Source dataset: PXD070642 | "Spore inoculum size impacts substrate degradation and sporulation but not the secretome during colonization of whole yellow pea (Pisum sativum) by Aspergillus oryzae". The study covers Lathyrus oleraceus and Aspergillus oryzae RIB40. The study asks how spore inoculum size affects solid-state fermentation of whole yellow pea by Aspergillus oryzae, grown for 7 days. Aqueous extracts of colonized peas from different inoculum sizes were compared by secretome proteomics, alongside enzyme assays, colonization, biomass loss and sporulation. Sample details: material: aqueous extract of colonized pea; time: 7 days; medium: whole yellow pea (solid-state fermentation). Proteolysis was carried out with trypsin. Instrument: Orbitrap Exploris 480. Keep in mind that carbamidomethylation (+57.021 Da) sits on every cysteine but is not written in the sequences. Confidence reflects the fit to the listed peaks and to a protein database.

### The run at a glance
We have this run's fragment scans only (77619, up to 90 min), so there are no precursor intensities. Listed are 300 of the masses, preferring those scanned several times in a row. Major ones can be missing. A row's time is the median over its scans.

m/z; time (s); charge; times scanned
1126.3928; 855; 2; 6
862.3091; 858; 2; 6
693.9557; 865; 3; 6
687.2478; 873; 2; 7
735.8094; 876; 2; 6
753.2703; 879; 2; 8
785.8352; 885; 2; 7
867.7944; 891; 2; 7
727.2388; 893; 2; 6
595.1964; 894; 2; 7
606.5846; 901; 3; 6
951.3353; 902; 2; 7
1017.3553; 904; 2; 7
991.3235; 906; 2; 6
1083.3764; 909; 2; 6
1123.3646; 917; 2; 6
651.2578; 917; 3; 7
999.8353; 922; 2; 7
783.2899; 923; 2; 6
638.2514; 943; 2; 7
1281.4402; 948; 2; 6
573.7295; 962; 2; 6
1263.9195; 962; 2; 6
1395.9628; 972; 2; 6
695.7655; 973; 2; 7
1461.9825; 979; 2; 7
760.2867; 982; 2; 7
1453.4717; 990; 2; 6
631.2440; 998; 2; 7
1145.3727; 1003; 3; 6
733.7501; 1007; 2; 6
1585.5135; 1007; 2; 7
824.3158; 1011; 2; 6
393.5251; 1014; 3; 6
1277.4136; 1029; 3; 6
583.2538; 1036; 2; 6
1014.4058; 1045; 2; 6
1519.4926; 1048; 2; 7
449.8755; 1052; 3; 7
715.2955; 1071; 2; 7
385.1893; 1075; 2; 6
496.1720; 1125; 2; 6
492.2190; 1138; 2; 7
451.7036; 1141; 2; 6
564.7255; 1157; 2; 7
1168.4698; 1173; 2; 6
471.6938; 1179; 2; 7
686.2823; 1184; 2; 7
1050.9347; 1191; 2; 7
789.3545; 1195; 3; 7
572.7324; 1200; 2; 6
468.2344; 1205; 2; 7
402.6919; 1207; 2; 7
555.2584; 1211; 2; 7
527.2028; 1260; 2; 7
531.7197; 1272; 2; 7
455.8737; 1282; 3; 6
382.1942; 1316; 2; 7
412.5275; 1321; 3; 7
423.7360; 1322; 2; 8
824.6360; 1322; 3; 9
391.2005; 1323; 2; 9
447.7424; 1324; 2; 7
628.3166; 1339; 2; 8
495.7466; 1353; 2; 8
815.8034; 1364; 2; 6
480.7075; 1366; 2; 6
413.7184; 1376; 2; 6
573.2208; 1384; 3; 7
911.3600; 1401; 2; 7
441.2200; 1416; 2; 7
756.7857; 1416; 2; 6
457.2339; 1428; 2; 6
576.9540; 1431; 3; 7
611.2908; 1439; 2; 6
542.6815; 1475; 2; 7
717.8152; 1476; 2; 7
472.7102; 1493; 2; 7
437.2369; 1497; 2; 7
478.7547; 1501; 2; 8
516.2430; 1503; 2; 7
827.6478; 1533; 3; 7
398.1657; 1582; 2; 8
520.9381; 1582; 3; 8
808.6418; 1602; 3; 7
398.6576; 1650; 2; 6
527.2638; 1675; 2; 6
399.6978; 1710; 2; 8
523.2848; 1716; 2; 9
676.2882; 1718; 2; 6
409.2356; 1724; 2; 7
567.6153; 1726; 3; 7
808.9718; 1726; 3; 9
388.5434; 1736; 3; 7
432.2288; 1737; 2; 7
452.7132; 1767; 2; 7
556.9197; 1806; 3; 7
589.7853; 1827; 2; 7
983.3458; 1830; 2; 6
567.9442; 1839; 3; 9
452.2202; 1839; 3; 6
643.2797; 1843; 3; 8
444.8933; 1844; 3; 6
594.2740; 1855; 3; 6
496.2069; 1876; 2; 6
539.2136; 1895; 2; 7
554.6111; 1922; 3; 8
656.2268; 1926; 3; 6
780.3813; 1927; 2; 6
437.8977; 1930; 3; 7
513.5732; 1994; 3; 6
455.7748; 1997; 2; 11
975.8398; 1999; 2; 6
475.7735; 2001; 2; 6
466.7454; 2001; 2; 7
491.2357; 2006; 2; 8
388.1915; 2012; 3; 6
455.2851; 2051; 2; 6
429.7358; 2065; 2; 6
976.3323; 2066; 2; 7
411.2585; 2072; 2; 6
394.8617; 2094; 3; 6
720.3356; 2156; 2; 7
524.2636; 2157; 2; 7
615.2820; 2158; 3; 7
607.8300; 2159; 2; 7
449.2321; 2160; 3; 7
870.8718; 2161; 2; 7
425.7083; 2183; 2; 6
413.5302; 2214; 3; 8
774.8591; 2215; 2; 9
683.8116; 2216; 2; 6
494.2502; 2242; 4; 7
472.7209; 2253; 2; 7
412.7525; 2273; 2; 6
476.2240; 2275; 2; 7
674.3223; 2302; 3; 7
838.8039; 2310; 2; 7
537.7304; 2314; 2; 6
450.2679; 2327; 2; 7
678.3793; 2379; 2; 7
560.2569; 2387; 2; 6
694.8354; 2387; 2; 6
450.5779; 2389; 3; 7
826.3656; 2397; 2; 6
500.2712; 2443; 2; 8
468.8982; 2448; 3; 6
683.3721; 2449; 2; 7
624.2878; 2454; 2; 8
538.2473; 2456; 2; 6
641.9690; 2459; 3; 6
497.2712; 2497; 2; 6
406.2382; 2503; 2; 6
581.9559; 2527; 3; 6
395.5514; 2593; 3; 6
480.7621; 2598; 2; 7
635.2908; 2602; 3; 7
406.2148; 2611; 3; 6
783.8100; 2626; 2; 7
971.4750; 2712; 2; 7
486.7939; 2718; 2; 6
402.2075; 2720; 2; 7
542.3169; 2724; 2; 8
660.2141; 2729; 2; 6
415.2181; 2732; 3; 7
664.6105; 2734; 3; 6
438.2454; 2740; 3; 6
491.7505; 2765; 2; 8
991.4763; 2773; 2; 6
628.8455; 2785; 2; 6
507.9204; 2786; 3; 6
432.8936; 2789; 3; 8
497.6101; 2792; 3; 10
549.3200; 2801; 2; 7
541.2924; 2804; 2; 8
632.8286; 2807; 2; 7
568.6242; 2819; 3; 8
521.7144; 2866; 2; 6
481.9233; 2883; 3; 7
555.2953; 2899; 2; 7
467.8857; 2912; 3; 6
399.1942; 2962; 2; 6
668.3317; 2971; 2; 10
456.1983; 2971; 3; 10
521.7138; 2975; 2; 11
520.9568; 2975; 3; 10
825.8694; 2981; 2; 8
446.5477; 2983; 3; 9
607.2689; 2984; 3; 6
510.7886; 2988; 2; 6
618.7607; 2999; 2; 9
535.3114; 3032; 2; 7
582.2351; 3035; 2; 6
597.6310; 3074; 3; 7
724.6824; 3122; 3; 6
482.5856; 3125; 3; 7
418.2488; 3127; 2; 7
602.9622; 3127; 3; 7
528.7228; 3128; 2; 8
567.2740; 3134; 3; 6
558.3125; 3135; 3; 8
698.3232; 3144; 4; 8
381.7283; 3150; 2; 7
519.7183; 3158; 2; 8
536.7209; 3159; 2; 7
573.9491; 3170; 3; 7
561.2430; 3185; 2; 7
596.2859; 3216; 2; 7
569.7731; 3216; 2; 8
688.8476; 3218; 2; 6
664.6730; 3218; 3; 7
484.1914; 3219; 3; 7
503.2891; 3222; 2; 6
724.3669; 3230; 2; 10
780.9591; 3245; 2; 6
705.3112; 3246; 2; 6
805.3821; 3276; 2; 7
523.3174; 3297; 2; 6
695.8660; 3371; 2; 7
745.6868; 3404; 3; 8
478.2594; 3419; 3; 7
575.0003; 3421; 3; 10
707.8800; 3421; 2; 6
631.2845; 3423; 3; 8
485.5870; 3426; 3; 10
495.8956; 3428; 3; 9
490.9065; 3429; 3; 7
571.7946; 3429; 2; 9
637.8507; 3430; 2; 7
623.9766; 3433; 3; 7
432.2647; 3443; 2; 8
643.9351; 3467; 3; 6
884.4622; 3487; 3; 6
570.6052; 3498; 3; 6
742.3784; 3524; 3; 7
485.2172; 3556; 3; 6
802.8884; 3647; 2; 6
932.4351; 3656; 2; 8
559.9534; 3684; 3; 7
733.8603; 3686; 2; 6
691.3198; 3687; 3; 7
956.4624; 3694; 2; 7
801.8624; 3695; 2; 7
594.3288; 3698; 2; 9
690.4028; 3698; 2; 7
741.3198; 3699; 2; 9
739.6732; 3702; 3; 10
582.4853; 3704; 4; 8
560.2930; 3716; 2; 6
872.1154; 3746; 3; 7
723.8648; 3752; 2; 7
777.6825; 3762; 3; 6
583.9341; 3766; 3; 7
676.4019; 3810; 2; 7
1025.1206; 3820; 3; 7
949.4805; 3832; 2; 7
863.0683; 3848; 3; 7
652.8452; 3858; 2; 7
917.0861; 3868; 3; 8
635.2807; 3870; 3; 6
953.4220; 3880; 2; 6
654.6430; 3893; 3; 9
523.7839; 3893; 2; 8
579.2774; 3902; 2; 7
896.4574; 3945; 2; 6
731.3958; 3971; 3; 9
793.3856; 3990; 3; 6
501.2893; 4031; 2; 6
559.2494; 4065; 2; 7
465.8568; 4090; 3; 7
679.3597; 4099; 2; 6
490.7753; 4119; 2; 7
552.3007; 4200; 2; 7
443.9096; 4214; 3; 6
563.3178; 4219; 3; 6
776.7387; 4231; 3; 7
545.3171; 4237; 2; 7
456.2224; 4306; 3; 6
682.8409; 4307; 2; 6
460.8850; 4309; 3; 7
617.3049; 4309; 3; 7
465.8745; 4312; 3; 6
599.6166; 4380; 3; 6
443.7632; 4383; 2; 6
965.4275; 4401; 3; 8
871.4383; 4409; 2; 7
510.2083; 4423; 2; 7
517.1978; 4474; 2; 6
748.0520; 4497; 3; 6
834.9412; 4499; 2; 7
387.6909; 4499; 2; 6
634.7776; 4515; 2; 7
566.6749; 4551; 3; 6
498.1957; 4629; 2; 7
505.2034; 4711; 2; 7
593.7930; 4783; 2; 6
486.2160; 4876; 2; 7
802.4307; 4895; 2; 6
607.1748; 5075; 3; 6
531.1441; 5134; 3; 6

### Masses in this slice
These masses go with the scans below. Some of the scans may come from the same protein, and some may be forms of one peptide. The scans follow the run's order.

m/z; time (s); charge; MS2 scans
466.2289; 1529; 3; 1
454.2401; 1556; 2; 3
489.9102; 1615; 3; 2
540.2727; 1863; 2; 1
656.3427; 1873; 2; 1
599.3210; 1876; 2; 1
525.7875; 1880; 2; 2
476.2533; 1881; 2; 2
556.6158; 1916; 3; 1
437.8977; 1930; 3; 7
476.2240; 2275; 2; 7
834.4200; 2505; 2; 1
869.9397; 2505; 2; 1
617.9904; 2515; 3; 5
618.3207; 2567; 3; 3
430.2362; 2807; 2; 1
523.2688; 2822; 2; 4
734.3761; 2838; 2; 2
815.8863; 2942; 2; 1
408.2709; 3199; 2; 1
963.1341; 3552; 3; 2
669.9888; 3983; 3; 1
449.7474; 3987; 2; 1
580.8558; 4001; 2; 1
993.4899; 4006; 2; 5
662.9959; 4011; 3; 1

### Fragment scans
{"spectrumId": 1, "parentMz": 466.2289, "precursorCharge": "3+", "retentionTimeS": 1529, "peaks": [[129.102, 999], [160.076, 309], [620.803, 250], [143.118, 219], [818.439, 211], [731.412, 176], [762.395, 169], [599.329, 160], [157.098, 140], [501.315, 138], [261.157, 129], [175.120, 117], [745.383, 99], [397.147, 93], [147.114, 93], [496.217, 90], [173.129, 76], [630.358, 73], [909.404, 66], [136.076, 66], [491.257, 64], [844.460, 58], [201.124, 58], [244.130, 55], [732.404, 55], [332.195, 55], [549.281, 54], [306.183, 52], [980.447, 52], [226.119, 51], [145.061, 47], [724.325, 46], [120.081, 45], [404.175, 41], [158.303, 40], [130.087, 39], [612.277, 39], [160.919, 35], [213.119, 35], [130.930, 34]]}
Best hit: GVGSDHVDLNAANK - very high
Fragment ions:
147.114 y1
261.157 y2
332.195 y3
630.358 y6
745.383 y7
844.460 y8
491.257 y9 2+
620.803 y12 2+
157.098 b2
130.087 y1-NH3
244.130 y2-NH3
612.277 y12-NH3 2+
129.102 a2
145.061 internal-GS
397.147 internal-GSDH

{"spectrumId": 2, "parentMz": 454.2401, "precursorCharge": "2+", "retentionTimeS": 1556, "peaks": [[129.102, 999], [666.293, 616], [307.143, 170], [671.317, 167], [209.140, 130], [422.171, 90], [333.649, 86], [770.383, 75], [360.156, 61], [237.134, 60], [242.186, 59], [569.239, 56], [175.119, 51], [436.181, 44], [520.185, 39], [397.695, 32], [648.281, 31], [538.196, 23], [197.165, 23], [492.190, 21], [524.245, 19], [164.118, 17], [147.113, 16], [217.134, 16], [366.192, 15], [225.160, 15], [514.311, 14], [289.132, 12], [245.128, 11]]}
Best hit: LKPFDCK - very high
Fragment ions:
147.113 y1
307.143 y2
422.171 y3
569.239 y4
666.293 y5
333.649 y5 2+
397.695 y6 2+
242.186 b2
129.102 y1-H2O
289.132 y2-H2O
648.281 y5-H2O
225.160 b2-NH3
360.156 internal-PFD
520.185 internal-PFDC

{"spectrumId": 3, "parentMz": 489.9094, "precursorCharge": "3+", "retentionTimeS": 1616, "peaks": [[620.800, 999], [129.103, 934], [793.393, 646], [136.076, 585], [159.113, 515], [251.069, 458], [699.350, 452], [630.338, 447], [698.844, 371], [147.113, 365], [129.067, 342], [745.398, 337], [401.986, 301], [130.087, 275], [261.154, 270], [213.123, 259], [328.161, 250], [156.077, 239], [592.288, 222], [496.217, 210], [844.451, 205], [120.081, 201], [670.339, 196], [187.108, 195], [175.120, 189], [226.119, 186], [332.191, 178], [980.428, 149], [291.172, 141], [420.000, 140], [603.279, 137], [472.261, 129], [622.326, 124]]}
Against scan 1, the neutral mass is about 71.04 Da heavier. Shared peaks include that scan's y1, y2, y3, y7, y8 and y12 2+.
Best hit: AGVGSDHVDLNAANK - very high
Fragment ions:
147.113 y1
261.154 y2
332.191 y3
745.398 y7
844.451 y8
592.288 y11 2+
620.800 y12 2+
670.339 y13 2+
698.844 y14 2+
129.067 b2
129.103 y1-H2O
130.087 y1-NH3
699.350 y14 2+ iso1

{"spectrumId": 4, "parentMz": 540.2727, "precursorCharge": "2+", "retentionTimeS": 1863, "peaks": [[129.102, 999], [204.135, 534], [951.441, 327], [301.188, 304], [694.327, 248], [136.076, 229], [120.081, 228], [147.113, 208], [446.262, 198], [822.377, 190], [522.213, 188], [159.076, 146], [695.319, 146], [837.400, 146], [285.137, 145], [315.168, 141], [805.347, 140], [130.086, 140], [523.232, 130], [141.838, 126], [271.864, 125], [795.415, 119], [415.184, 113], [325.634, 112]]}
Best hit: KNEFDLEGK - very high
Fragment ions:
147.113 y1
204.135 y2
446.262 y4
837.400 y7
951.441 y8
129.102 y1-H2O
130.086 y1-NH3
315.168 y3-H2O
415.184 internal-DLEG
120.081 imm F

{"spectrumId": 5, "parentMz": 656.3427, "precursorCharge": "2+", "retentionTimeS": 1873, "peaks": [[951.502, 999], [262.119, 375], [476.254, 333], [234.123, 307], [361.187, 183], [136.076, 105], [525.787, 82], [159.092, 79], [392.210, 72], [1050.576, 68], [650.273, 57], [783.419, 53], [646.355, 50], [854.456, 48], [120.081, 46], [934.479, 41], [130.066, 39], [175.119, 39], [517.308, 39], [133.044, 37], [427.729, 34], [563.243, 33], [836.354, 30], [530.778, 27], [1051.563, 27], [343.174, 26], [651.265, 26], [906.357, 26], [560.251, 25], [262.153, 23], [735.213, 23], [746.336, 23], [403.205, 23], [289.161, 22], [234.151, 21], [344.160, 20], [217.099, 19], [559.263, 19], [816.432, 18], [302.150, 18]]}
Best hit: NFVPAHEQITR - very high
Fragment ions:
175.119 y1
517.308 y4
646.355 y5
783.419 y6
392.210 y6 2+
854.456 y7
427.729 y7 2+
951.502 y8
476.254 y8 2+
1050.576 y9
525.787 y9 2+
262.119 b2
361.187 b3
934.479 y8-NH3
343.174 b3-H2O
344.160 b3-NH3
234.123 a2
120.081 imm F

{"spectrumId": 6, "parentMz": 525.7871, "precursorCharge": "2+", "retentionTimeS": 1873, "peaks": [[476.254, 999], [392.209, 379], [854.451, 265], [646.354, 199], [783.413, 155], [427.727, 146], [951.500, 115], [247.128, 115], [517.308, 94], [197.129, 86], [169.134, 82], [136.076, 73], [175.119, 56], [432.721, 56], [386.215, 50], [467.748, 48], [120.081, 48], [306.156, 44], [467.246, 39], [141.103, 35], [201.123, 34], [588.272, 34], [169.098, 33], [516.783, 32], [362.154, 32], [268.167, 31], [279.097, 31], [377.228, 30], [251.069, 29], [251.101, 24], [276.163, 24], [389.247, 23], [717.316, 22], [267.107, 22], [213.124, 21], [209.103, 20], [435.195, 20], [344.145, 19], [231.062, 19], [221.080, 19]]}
Compared with scan 5, the neutral mass is about 261.11 Da lighter. Recurring here: that scan's y4, y5, y6, y6 2+, y7, y7 2+, y8 and y8 2+.
Best hit: VPAHEQITR - very high
Fragment ions:
175.119 y1
276.163 y2
389.247 y3
517.308 y4
646.354 y5
783.413 y6
392.209 y6 2+
854.451 y7
427.727 y7 2+
951.500 y8
476.254 y8 2+
197.129 b2
268.167 b3
467.246 y8-H2O 2+
467.748 y8-NH3 2+
169.134 a2
516.783 prec-H2O 2+
141.103 internal-PA-CO
169.098 internal-PA
209.103 internal-AH
267.107 internal-HE
306.156 internal-PAH
435.195 internal-PAHE

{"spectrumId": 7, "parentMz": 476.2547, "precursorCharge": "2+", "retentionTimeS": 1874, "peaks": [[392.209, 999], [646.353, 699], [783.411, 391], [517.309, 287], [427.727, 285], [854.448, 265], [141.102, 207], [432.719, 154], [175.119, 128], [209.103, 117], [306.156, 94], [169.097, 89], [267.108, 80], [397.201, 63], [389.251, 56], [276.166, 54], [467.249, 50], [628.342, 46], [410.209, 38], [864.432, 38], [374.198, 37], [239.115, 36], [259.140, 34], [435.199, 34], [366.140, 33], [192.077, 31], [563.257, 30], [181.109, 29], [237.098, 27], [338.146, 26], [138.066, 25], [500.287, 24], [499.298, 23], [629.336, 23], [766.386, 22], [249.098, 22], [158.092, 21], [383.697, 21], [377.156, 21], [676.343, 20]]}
Relative to scan 6, this peptide measures about 99.06 Da lighter. Recurring here: scan 6's y2, y3, y4, y5, y6, y6 2+, y7 and y7 2+. Shifted by that mass: scan 6's b3 to 169.097 (b2 here).
Best hit: PAHEQITR - very high
Fragment ions:
175.119 y1
276.166 y2
389.251 y3
517.309 y4
646.353 y5
783.411 y6
392.209 y6 2+
854.448 y7
427.727 y7 2+
169.097 b2
306.156 b3
435.199 b4
563.257 b5
676.343 b6
158.092 y1-NH3
259.140 y2-NH3
499.298 y4-H2O
500.287 y4-NH3
628.342 y5-H2O
766.386 y6-NH3
383.697 y6-NH3 2+
141.102 a2
467.249 prec-H2O 2+
181.109 internal-AH-CO
209.103 internal-AH
239.115 internal-HE-CO
249.098 internal-HE-H2O
267.108 internal-HE
338.146 internal-AHE

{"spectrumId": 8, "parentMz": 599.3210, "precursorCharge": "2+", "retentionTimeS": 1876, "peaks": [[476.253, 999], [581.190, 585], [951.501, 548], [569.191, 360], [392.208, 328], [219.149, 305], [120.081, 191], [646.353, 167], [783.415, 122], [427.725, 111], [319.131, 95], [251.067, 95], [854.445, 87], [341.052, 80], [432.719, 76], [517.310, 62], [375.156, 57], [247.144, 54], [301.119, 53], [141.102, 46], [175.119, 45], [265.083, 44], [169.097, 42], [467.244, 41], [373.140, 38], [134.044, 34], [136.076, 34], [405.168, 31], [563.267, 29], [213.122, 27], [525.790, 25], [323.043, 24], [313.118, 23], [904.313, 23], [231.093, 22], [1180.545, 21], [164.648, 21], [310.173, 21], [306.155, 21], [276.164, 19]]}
Against scan 5, the neutral mass is about 114.04 Da lighter. Shared peaks include that scan's y5, y6, y6 2+, y7, y7 2+, y8, y8 2+ and y9 2+. Shifted by that mass: scan 5's b3 to 247.144 (b2 here).
Best hit: FVPAHEQITR - very high
Fragment ions:
175.119 y1
276.164 y2
517.310 y4
646.353 y5
783.415 y6
392.208 y6 2+
854.445 y7
427.725 y7 2+
951.501 y8
476.253 y8 2+
525.790 y9 2+
247.144 b2
467.244 y8-H2O 2+
219.149 a2
141.102 internal-PA-CO
169.097 internal-PA
306.155 internal-PAH
120.081 imm F

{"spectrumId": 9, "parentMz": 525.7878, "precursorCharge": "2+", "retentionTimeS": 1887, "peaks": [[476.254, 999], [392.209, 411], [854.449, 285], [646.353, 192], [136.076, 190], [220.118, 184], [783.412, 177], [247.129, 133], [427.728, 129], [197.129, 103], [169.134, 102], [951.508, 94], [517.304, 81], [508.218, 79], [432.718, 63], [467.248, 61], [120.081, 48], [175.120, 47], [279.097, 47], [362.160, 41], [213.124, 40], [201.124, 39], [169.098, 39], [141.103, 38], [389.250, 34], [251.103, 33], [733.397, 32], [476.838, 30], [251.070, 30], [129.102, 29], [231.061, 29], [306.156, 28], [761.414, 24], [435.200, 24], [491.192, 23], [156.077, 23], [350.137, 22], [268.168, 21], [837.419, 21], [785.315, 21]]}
Same precursor as scan 6 and at about the same time. Shared peaks include that scan's y4, y5, y6, y6 2+, y7, y7 2+, y8 and y8 2+.
Best hit: VPAHEQITR - very high
Fragment ions:
175.120 y1
389.250 y3
517.304 y4
646.353 y5
783.412 y6
392.209 y6 2+
854.449 y7
427.728 y7 2+
951.508 y8
476.254 y8 2+
197.129 b2
268.168 b3
837.419 y7-NH3
467.248 y8-H2O 2+
169.134 a2
141.103 internal-PA-CO
169.098 internal-PA
306.156 internal-PAH
435.200 internal-PAHE

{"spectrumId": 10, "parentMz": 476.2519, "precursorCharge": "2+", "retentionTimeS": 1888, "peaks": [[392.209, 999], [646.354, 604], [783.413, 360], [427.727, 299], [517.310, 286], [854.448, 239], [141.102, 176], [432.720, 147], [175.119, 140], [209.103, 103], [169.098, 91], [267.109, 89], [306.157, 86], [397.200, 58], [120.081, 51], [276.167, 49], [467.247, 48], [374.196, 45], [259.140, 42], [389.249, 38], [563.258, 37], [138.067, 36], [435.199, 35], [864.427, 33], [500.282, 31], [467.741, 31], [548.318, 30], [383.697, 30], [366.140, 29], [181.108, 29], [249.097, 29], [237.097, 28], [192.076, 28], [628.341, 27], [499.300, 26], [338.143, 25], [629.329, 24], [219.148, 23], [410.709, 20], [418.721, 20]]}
The same precursor as scan 7 and at about the same time. Shared peaks include scan 7's y2, y3, y4, y5, y6, y6 2+, y7 and y7 2+.
Best hit: PAHEQITR - very high
Fragment ions:
175.119 y1
276.167 y2
389.249 y3
517.310 y4
646.354 y5
783.413 y6
392.209 y6 2+
854.448 y7
427.727 y7 2+
169.098 b2
306.157 b3
435.199 b4
563.258 b5
259.140 y2-NH3
499.300 y4-H2O
500.282 y4-NH3
628.341 y5-H2O
629.329 y5-NH3
383.697 y6-NH3 2+
418.721 y7-H2O 2+
141.102 a2
467.247 prec-H2O 2+
467.741 prec-NH3 2+
181.108 internal-AH-CO
209.103 internal-AH
249.097 internal-HE-H2O
267.109 internal-HE

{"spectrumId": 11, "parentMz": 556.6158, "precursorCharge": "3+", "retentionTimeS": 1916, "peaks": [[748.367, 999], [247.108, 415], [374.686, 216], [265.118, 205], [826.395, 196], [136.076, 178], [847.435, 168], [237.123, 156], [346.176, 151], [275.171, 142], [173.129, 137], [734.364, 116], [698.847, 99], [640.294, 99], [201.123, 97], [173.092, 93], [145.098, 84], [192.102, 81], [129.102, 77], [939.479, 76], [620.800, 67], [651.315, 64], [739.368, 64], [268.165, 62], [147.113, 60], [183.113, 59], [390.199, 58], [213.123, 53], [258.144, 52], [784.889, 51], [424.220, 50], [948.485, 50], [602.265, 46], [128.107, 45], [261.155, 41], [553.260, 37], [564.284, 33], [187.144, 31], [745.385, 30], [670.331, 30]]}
Against scan 3, this peptide measures about 200.12 Da heavier. Shared peaks include that scan's y1, y2, y7, y12 2+, y13 2+ and y14 2+.
Best hit: VTAGVGSDHVDLNAANK - very high
Fragment ions:
147.113 y1
261.155 y2
745.385 y7
620.800 y12 2+
670.331 y13 2+
698.847 y14 2+
734.364 y15 2+
784.889 y16 2+
201.123 b2
129.102 y1-H2O
183.113 b2-H2O
173.129 a2

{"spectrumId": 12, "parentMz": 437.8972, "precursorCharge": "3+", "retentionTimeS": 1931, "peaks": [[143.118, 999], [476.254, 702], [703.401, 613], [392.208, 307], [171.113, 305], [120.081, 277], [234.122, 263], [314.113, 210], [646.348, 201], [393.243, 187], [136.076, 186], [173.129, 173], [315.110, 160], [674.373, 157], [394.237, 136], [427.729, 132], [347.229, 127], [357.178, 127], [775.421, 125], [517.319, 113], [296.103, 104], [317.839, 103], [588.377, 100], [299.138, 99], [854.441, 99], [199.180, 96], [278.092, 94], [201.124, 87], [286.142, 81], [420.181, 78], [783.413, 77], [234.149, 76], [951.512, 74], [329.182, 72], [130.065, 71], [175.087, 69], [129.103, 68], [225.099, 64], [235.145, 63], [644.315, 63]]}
The same neutral mass as scan 5, in a different charge state. Shared peaks include scan 5's y4, y5, y6, y6 2+, y7, y7 2+, y8 and y8 2+.
Best hit: NFVPAHEQITR - very high
Fragment ions:
517.319 y4
646.348 y5
783.413 y6
392.208 y6 2+
854.441 y7
427.729 y7 2+
951.512 y8
476.254 y8 2+
317.839 y8 3+
234.122 a2
120.081 imm F

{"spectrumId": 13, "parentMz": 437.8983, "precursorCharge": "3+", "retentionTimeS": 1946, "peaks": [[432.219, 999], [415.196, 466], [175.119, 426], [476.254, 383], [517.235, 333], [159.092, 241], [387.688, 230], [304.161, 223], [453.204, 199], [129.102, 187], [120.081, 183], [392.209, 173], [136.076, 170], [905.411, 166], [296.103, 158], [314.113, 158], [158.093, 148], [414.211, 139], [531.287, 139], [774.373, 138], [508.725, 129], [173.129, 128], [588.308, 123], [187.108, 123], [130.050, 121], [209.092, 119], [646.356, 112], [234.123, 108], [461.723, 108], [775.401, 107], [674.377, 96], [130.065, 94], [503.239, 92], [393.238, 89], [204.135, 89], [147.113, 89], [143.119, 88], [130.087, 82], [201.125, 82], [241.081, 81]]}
Same neutral mass as scan 5, at another charge. Recurring here: that scan's y1, y5, y6 2+ and y8 2+.
Best hit: NFVPAHEQITR - high
Fragment ions:
175.119 y1
646.356 y5
392.209 y6 2+
476.254 y8 2+
158.093 y1-NH3
905.411 b8-H2O
234.123 a2
432.219 prec-NH3 3+
120.081 imm F

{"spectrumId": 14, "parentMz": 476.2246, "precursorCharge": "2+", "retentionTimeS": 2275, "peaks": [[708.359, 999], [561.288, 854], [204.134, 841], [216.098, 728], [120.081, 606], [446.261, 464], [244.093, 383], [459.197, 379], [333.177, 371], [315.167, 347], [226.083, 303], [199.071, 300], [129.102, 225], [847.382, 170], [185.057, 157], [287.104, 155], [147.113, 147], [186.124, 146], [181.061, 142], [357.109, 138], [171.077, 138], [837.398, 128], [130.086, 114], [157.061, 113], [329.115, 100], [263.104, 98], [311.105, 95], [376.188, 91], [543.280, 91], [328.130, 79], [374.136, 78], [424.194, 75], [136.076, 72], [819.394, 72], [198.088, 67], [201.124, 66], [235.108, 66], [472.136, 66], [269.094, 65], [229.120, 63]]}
Against scan 4, the neutral mass is about 128.10 Da lighter. The peaks in common include that scan's y1, y2, y4 and y7.
Best hit: NEFDLEGK - very high
Fragment ions:
147.113 y1
204.134 y2
333.177 y3
446.261 y4
561.288 y5
708.359 y6
837.398 y7
244.093 b2
129.102 y1-H2O
130.086 y1-NH3
186.124 y2-H2O
315.167 y3-H2O
543.280 y5-H2O
819.394 y7-H2O
226.083 b2-H2O
374.136 b3-NH3
216.098 a2
201.124 internal-DL-CO
229.120 internal-DL
235.108 internal-FD-CO
263.104 internal-FD
376.188 internal-FDL
120.081 imm F

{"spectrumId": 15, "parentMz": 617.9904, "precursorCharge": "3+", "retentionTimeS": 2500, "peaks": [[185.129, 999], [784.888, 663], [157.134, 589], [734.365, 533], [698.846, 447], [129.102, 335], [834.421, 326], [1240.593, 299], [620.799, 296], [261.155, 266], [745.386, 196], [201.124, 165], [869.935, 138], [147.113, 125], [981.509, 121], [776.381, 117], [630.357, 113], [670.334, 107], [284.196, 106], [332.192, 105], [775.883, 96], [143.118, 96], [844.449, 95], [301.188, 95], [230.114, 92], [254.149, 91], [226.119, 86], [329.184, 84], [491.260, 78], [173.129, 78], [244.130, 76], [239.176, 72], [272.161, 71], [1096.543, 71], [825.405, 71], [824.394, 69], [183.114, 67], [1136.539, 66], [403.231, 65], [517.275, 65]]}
Compared with scan 11, the neutral mass is about 184.12 Da heavier. Shared peaks include scan 11's y1, y2, y7, y12 2+, y13 2+, y14 2+, y15 2+ and y16 2+.
Best hit: IAVTAGVGSDHVDLNAANK - very high
Fragment ions:
147.113 y1
261.155 y2
332.192 y3
403.231 y4
517.275 y5
630.357 y6
745.386 y7
844.449 y8
981.509 y9
491.260 y9 2+
1096.543 y10
1240.593 y12
620.799 y12 2+
670.334 y13 2+
698.846 y14 2+
734.365 y15 2+
784.888 y16 2+
834.421 y17 2+
869.935 y18 2+
185.129 b2
284.196 b3
129.102 y1-H2O
244.130 y2-NH3
775.883 y16-H2O 2+
776.381 y16-NH3 2+
157.134 a2
173.129 internal-VT-CO
183.114 internal-VT-H2O
201.124 internal-VT
230.114 internal-TAG
254.149 internal-AVT-H2O
272.161 internal-AVT
329.184 internal-VTAG

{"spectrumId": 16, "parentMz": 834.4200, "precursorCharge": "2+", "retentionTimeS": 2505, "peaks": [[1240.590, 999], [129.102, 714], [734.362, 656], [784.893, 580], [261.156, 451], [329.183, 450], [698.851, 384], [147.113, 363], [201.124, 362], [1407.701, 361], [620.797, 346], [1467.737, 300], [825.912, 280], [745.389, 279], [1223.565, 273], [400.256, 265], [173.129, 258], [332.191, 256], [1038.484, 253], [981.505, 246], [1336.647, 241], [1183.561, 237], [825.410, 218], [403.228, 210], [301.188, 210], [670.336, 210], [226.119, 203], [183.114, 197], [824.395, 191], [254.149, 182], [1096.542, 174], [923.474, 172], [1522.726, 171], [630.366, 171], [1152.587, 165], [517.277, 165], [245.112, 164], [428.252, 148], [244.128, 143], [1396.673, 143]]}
Same neutral mass as scan 11, at another charge, but 10 min later. Shared peaks include scan 11's y1, y2, y7, y12 2+, y13 2+, y14 2+, y15 2+ and y16 2+.
Best hit: VTAGVGSDHVDLNAANK - very high
Fragment ions:
147.113 y1
261.156 y2
332.191 y3
403.228 y4
517.277 y5
630.366 y6
745.389 y7
981.505 y9
1096.542 y10
1183.561 y11
1240.590 y12
620.797 y12 2+
670.336 y13 2+
1396.673 y14
698.851 y14 2+
1467.737 y15
734.362 y15 2+
784.893 y16 2+
201.124 b2
329.183 b4
428.252 b5
824.395 b9
923.474 b10
1038.484 b11
1336.647 b14
1407.701 b15
129.102 y1-H2O
244.128 y2-NH3
1223.565 y12-NH3
183.114 b2-H2O
254.149 b3-H2O
173.129 a2
301.188 a4
400.256 a5
825.410 prec-H2O 2+
825.912 prec-NH3 2+

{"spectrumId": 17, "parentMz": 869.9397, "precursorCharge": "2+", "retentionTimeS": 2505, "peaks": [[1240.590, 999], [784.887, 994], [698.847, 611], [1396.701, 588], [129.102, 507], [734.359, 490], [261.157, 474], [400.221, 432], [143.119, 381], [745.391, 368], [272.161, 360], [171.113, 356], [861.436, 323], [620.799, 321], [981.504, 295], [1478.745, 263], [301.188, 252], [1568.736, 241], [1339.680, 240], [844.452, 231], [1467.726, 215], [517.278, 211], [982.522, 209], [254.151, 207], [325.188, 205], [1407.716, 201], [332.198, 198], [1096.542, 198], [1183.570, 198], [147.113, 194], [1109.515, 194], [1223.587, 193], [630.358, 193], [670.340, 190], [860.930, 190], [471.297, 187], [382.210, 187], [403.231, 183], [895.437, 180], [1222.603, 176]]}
Compared with scan 11, the neutral mass is about 71.04 Da heavier. Shared peaks include that scan's y1, y2, y7, y12 2+, y13 2+, y14 2+, y15 2+ and y16 2+. Shifted by that mass: scan 11's b2 to 272.161 (b3 here).
Best hit: AVTAGVGSDHVDLNAANK - very high
Fragment ions:
147.113 y1
261.157 y2
332.198 y3
403.231 y4
517.278 y5
630.358 y6
745.391 y7
844.452 y8
981.504 y9
1096.542 y10
1183.570 y11
1240.590 y12
620.799 y12 2+
1339.680 y13
670.340 y13 2+
1396.701 y14
698.847 y14 2+
1467.726 y15
734.359 y15 2+
1568.736 y16
784.887 y16 2+
171.113 b2
272.161 b3
400.221 b5
895.437 b10
1109.515 b12
1222.603 b13
1478.745 b16
129.102 y1-H2O
1223.587 y12-NH3
254.151 b3-H2O
325.188 b4-H2O
382.210 b5-H2O
143.119 a2
860.930 prec-H2O 2+
861.436 prec-NH3 2+

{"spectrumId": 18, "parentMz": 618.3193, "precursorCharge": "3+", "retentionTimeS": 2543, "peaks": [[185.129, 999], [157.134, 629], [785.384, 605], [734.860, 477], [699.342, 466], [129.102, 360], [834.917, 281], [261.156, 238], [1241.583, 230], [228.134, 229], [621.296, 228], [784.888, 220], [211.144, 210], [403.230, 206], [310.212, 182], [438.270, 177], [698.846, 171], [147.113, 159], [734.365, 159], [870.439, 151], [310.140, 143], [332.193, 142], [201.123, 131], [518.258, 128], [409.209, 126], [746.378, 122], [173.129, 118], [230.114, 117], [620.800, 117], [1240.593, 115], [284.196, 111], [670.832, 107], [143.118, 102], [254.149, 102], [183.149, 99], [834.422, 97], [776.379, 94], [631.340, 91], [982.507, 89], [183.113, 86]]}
Compared with scan 15, the neutral mass is about 0.99 Da heavier. Recurring here: scan 15's b2, b3, y1, y2, y3 and y4. Moved by the same mass: that scan's y5 to 518.258, y6 to 631.340, y7 to 746.378, y9 to 982.507, y12 to 1241.583.
Best hit: IAVTAGVGSDHVDLN(+0.98)AANK - very high
Fragment ions:
147.113 y1
261.156 y2
332.193 y3
403.230 y4
518.258 y5
631.340 y6
746.378 y7
982.507 y9
1241.583 y12
621.296 y12 2+
670.832 y13 2+
699.342 y14 2+
734.860 y15 2+
785.384 y16 2+
834.917 y17 2+
870.439 y18 2+
185.129 b2
284.196 b3
129.102 y1-H2O
776.379 y16-H2O 2+
438.270 b5-H2O
157.134 a2
173.129 internal-VT-CO
183.113 internal-VT-H2O
201.123 internal-VT
228.134 internal-AGV
230.114 internal-TAG

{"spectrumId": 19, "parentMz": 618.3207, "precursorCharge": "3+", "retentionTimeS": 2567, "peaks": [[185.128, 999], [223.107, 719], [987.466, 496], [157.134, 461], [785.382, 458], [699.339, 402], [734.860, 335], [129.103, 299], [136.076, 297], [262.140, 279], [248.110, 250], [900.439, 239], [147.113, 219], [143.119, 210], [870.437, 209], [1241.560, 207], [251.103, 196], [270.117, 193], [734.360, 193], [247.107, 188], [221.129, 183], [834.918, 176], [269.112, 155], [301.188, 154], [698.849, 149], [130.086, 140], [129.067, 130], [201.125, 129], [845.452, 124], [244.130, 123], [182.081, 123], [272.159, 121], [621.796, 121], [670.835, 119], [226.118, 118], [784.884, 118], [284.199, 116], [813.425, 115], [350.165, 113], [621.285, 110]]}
The same precursor as scan 18 and at about the same time. A modification may sit on another residue here, which would move the fragments between the two sites. The peaks in common include that scan's y12, y12 2+, y13 2+, y14 2+, y15 2+, y16 2+, y17 2+ and y18 2+.
Best hit: IAVTAGVGSDHVDLNAAN(+0.98)K - high; alternatively IAVTAGVGSDHVDLN(+0.98)AANK - very low
Fragment ions, assuming the first:
147.113 y1
262.140 y2
845.452 y8
1241.560 y12
621.285 y12 2+
670.835 y13 2+
699.339 y14 2+
734.860 y15 2+
785.382 y16 2+
834.918 y17 2+
870.437 y18 2+
185.128 b2
284.199 b3
129.103 y1-H2O
130.086 y1-NH3
244.130 y2-H2O
157.134 a2
129.067 internal-AG
201.125 internal-VT
272.159 internal-AVT

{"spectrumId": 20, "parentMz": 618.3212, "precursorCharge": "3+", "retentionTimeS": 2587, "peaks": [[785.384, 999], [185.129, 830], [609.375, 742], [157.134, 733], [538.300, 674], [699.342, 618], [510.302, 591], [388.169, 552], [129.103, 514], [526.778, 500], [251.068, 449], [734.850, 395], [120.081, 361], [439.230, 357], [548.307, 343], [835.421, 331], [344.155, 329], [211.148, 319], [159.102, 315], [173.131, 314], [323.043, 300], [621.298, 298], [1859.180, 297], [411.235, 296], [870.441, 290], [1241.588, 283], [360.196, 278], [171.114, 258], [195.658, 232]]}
Best hit: IAVTAGVGSDHVDLN(+0.98)AANK - low; alternatively IAVTAGVGSDHVDLNAAN(+0.98)K - very low
Fragment ions, assuming the first:
1241.588 y12
621.298 y12 2+
699.342 y14 2+
785.384 y16 2+
870.441 y18 2+
185.129 b2
129.103 y1-H2O
157.134 a2

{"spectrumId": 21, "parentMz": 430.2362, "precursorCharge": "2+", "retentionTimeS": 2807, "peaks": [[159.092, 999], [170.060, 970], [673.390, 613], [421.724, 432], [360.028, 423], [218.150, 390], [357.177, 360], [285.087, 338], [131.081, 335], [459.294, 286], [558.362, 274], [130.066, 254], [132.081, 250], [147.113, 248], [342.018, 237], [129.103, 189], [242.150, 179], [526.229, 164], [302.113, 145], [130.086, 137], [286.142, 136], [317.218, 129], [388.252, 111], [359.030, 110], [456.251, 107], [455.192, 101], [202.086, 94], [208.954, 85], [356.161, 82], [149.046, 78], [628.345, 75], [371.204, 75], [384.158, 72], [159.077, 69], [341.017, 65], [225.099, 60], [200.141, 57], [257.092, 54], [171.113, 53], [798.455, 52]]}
Best hit: WDVAAVAK - very high
Fragment ions:
147.113 y1
218.150 y2
317.218 y3
388.252 y4
459.294 y5
558.362 y6
673.390 y7
302.113 b2
129.103 y1-H2O
130.086 y1-NH3
200.141 y2-H2O
421.724 prec-NH3 2+
171.113 internal-VA
242.150 internal-VAA
286.142 internal-DVA
357.177 internal-DVAA
159.092 imm W

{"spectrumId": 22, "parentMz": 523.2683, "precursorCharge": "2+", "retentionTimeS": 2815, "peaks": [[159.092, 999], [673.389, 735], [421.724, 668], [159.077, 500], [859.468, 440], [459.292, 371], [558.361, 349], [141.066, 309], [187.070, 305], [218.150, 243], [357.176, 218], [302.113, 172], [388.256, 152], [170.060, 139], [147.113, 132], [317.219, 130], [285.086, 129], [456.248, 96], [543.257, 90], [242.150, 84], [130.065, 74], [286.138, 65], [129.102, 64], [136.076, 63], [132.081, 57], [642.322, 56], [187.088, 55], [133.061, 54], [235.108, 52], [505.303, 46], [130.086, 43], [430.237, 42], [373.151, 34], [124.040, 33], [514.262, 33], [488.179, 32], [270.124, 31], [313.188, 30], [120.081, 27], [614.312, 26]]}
Against scan 21, the neutral mass is about 186.06 Da heavier. Recurring here: that scan's y1, y2, y3, y4, y5, y6 and y7. Shifted by that mass: that scan's b2 to 488.179 (b4 here).
Best hit: GEWDVAAVAK - very high
Fragment ions:
147.113 y1
218.150 y2
317.219 y3
388.256 y4
459.292 y5
558.361 y6
673.389 y7
859.468 y8
430.237 y8 2+
187.070 b2
373.151 b3
488.179 b4
129.102 y1-H2O
130.086 y1-NH3
421.724 y8-NH3 2+
159.077 a2
514.262 prec-H2O 2+
242.150 internal-VAA
286.138 internal-DVA
302.113 internal-WD
313.188 internal-AAVA
357.176 internal-DVAA
159.092 imm W

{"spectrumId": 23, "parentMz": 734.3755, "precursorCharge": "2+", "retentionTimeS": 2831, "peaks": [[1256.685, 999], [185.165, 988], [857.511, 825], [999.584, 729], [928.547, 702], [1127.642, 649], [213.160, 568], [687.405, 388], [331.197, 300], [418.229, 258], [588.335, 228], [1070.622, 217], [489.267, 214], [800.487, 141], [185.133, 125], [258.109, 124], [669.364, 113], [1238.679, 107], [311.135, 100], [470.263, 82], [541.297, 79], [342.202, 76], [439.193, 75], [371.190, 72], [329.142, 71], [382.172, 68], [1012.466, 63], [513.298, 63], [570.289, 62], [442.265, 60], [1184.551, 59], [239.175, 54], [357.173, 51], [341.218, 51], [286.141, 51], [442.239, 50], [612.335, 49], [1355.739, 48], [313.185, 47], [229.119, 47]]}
Best hit: IAVTAGVGSDHVDLN - low
Fragment ions:
1012.466 y10
1184.551 y12
513.298 b6
229.119 y2-NH3

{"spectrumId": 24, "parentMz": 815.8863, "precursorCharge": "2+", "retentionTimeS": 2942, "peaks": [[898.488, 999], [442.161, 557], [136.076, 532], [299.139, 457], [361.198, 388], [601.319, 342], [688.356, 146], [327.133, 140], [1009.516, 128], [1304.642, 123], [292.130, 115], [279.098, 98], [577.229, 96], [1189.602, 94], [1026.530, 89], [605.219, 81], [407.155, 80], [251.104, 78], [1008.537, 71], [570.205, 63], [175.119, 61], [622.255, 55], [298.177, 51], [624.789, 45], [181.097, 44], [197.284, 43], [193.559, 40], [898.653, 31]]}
Best hit: YYDYQPLSPEVEK - very high
Fragment ions:
601.319 y5
688.356 y6
898.488 y8
1026.530 y9
1189.602 y10
1304.642 y11
327.133 b2
442.161 b3
605.219 b4
1008.537 y9-H2O
1009.516 y9-NH3
299.139 a2
577.229 a4
251.104 internal-YD-CO
279.098 internal-YD
292.130 internal-YQ
298.177 internal-PLS
407.155 internal-DYQ
136.076 imm Y

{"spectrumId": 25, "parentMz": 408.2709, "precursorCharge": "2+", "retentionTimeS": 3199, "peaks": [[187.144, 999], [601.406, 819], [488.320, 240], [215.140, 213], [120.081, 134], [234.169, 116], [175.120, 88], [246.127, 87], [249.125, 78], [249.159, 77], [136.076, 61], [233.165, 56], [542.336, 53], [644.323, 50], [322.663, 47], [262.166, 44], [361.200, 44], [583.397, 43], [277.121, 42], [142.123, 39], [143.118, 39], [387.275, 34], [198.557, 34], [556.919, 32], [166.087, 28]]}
Best hit: TILTLVR - high
Fragment ions:
175.120 y1
387.275 y3
488.320 y4
601.406 y5
215.140 b2
583.397 y5-H2O
187.144 a2

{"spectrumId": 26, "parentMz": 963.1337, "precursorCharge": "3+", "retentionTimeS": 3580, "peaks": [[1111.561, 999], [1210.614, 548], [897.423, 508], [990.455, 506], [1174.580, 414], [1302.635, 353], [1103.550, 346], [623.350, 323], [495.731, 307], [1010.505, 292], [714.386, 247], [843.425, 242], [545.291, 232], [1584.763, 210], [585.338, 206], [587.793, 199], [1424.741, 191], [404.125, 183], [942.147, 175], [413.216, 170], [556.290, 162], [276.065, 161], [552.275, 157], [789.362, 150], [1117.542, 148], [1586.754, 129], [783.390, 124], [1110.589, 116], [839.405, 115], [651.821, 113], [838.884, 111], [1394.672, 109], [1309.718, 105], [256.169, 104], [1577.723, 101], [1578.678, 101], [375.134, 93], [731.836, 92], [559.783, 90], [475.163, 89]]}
Best hit: RVDTLEEM(+15.99)LAQCDVVTINCPLHEK picked at isotope +1 - very high
Fragment ions:
413.216 y3
623.350 y5
783.390 y6
897.423 y7
1010.505 y8
1111.561 y9
556.290 y9 2+
1210.614 y10
1309.718 y11
1424.741 y12
1584.763 y13
839.405 y21 3+
585.338 b5
714.386 b6
843.425 b7
990.455 b8
495.731 b8 2+
1103.550 b9
552.275 b9 2+
1174.580 b10
587.793 b10 2+
1302.635 b11
651.821 b11 2+
731.836 b12 2+
1577.723 b13
789.362 b13 2+
838.884 b14 2+
1110.589 b10-CH4SO
276.065 internal-CD
375.134 internal-CDV
404.125 internal-QCD
475.163 internal-AQCD

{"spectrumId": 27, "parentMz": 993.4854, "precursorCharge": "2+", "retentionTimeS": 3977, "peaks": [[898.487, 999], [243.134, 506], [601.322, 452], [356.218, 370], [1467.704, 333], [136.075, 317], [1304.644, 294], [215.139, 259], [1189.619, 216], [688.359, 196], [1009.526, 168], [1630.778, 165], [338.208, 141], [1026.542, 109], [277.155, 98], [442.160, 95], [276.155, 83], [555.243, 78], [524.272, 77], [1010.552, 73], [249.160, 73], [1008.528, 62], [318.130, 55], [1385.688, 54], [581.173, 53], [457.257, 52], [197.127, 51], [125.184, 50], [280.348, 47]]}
Relative to scan 24, this peptide measures about 355.20 Da heavier. Recurring here: that scan's y5, y6, y8, y9, y10 and y11.
Best hit: ELLYYDYQPLSPEVEK - very high
Fragment ions:
276.155 y2
601.322 y5
688.359 y6
898.487 y8
1026.542 y9
1189.619 y10
1304.644 y11
1467.704 y12
1630.778 y13
243.134 b2
356.218 b3
1385.688 b11
1008.528 y9-H2O
1009.526 y9-NH3
338.208 b3-H2O
215.139 a2
249.160 internal-LY-CO
277.155 internal-LY
442.160 internal-YYD
524.272 internal-PLSPE
555.243 internal-LYYD
136.075 imm Y

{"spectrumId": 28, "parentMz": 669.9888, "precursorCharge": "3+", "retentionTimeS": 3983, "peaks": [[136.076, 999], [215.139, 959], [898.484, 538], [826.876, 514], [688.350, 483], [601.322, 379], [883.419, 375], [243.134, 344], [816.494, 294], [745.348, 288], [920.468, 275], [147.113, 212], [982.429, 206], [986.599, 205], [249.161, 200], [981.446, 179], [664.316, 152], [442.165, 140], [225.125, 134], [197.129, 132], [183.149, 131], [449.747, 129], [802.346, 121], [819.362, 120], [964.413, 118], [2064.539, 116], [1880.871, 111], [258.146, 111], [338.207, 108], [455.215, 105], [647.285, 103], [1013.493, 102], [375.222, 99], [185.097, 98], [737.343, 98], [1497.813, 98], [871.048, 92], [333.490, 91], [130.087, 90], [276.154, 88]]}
Against scan 27, the neutral mass is about 21.99 Da heavier. Shared peaks include scan 27's b2, y2, y5, y6 and y8.
Best hit: ELLYYDYQPLSPEVEK with a sodium ion in place of a proton (+21.982 Da) (unlocalised) - high
Fragment ions:
147.113 y1
276.154 y2
375.222 y3
601.322 y5
688.350 y6
898.484 y8
449.747 y8 2+
745.348 y12 2+
826.876 y13 2+
883.419 y14 2+
243.134 b2
819.362 b6
982.429 b7
130.087 y1-NH3
258.146 y2-H2O
225.125 b2-H2O
338.207 b3-H2O
964.413 b7-H2O
215.139 a2
664.316 prec-NH3 3+
455.215 internal-PEVE
136.076 imm Y

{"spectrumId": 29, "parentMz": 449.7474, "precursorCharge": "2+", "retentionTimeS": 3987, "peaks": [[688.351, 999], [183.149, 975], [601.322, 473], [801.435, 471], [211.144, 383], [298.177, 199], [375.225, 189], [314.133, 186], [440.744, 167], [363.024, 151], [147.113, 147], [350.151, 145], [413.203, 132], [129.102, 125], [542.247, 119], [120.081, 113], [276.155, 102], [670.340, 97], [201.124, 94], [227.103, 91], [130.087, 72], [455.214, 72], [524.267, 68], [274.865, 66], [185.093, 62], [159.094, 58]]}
Against scan 27, the neutral mass is about 1087.48 Da lighter. Recurring here: that scan's y2, y5 and y6.
Best hit: PLSPEVEK - very high
Fragment ions:
147.113 y1
276.155 y2
375.225 y3
601.322 y5
688.351 y6
801.435 y7
211.144 b2
298.177 b3
524.267 b5
129.102 y1-H2O
130.087 y1-NH3
670.340 y6-H2O
183.149 a2
440.744 prec-H2O 2+
185.093 internal-SP
201.124 internal-LS
227.103 internal-PE
314.133 internal-SPE
413.203 internal-SPEV
455.214 internal-PEVE

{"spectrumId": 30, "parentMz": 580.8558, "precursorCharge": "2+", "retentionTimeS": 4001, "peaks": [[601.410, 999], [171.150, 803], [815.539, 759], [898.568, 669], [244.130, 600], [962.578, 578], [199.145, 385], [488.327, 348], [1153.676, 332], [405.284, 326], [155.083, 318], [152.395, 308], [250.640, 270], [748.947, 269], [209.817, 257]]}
Best hit: VVM(+15.99)TILTLVR - high
Fragment ions:
488.327 y4
601.410 y5
815.539 y7
962.578 y8
199.145 b2
171.150 a2

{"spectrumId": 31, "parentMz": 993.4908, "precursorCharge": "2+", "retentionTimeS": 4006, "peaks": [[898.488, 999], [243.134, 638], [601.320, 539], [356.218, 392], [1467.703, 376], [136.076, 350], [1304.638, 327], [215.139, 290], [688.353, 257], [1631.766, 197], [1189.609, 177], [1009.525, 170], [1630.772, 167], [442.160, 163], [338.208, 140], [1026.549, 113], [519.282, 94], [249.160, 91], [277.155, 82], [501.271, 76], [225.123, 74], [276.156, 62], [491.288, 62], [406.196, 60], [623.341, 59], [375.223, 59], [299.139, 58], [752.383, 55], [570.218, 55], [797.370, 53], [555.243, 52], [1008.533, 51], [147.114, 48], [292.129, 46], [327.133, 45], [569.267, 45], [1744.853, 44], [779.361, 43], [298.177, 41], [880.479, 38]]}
The same precursor as scan 27 and at about the same time. The peaks in common include that scan's y5, y6, y8, y9, y10, y11, y12 and y13.
Best hit: ELLYYDYQPLSPEVEK - very high
Fragment ions:
147.114 y1
276.156 y2
375.223 y3
601.320 y5
688.353 y6
898.488 y8
1026.549 y9
1189.609 y10
1304.638 y11
1467.703 y12
1630.772 y13
243.134 b2
356.218 b3
519.282 b4
797.370 b6
880.479 y8-H2O
1008.533 y9-H2O
1009.525 y9-NH3
225.123 b2-H2O
338.208 b3-H2O
501.271 b4-H2O
779.361 b6-H2O
215.139 a2
491.288 a4
249.160 internal-LY-CO
277.155 internal-LY
292.129 internal-YQ
298.177 internal-PLS
299.139 internal-YY-CO
327.133 internal-YY
442.160 internal-YYD
555.243 internal-LYYD
570.218 internal-YDYQ
623.341 internal-PLSPEV
136.076 imm Y
1631.766 y13 iso1

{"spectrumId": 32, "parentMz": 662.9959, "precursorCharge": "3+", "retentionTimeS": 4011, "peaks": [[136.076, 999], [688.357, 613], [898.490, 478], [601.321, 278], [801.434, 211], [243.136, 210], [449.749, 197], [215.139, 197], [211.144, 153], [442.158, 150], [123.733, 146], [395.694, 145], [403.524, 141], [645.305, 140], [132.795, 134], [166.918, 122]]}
Best hit: ELLYYDYQPLSPEVEK picked at isotope +1 - high
Fragment ions:
601.321 y5
688.357 y6
801.434 y7
898.490 y8
449.749 y8 2+
243.136 b2
215.139 a2
211.144 internal-PL
136.076 imm Y

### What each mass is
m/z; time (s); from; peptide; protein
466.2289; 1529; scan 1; GVGSDHVDLNAANK; Formate dehydrogenase (Q2U9F8)
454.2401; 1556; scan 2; LKPFDCK; Formate dehydrogenase (Q2U9F8)
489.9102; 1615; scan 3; AGVGSDHVDLNAANK; Formate dehydrogenase (Q2U9F8)
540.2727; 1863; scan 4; KNEFDLEGK; Formate dehydrogenase (Q2U9F8)
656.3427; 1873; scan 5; NFVPAHEQITR; Formate dehydrogenase (Q2U9F8)
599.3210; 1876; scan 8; FVPAHEQITR; Formate dehydrogenase (Q2U9F8)
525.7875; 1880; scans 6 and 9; VPAHEQITR; Formate dehydrogenase (Q2U9F8)
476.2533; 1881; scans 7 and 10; PAHEQITR; Formate dehydrogenase (Q2U9F8)
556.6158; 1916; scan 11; VTAGVGSDHVDLNAANK; Formate dehydrogenase (Q2U9F8)
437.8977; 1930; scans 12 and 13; NFVPAHEQITR; Formate dehydrogenase (Q2U9F8)
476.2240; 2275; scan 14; NEFDLEGK; Formate dehydrogenase (Q2U9F8)
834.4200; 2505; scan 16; VTAGVGSDHVDLNAANK; Formate dehydrogenase (Q2U9F8)
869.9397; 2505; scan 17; AVTAGVGSDHVDLNAANK; Formate dehydrogenase (Q2U9F8)
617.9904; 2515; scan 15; IAVTAGVGSDHVDLNAANK; Formate dehydrogenase (Q2U9F8)
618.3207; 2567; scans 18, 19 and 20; IAVTAGVGSDHVDLN(+0.98)AANK; Formate dehydrogenase (Q2U9F8)
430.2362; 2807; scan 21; WDVAAVAK; Formate dehydrogenase (Q2U9F8)
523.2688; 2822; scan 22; GEWDVAAVAK; Formate dehydrogenase (Q2U9F8)
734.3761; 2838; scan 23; IAVTAGVGSDHVDLN (uncertain); Formate dehydrogenase (Q2U9F8), if the peptide is right
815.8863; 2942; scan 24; YYDYQPLSPEVEK; Formate dehydrogenase (Q2U9F8)
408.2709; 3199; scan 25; TILTLVR; Formate dehydrogenase (Q2U9F8)
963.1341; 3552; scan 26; RVDTLEEM(+15.99)LAQCDVVTINCPLHEK picked at isotope +1; Formate dehydrogenase (Q2U9F8)
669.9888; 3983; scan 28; ELLYYDYQPLSPEVEK with a sodium ion in place of a proton (+21.982 Da); the site is not settled; Formate dehydrogenase (Q2U9F8)
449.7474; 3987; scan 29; PLSPEVEK; Formate dehydrogenase (Q2U9F8)
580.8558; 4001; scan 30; VVM(+15.99)TILTLVR; Formate dehydrogenase (Q2U9F8)
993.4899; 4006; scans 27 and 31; ELLYYDYQPLSPEVEK; Formate dehydrogenase (Q2U9F8)
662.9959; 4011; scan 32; ELLYYDYQPLSPEVEK picked at isotope +1; Formate dehydrogenase (Q2U9F8)

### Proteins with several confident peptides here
- Scans 1, 2, 3, 4, 5, 6, 7, 8, 9, 10, 11, 12, 13, 14, 15, 16, 17, 18, 19, 21, 22, 24, 25, 26, 27, 28, 29, 30, 31 and 32: 20 peptides of Formate dehydrogenase (AO090701000046, Q2U9F8). These scans cover residues 83-101, 123-161, 179-201 and 207-230 of its 360 residues. Scans 20 and 23 may belong here too.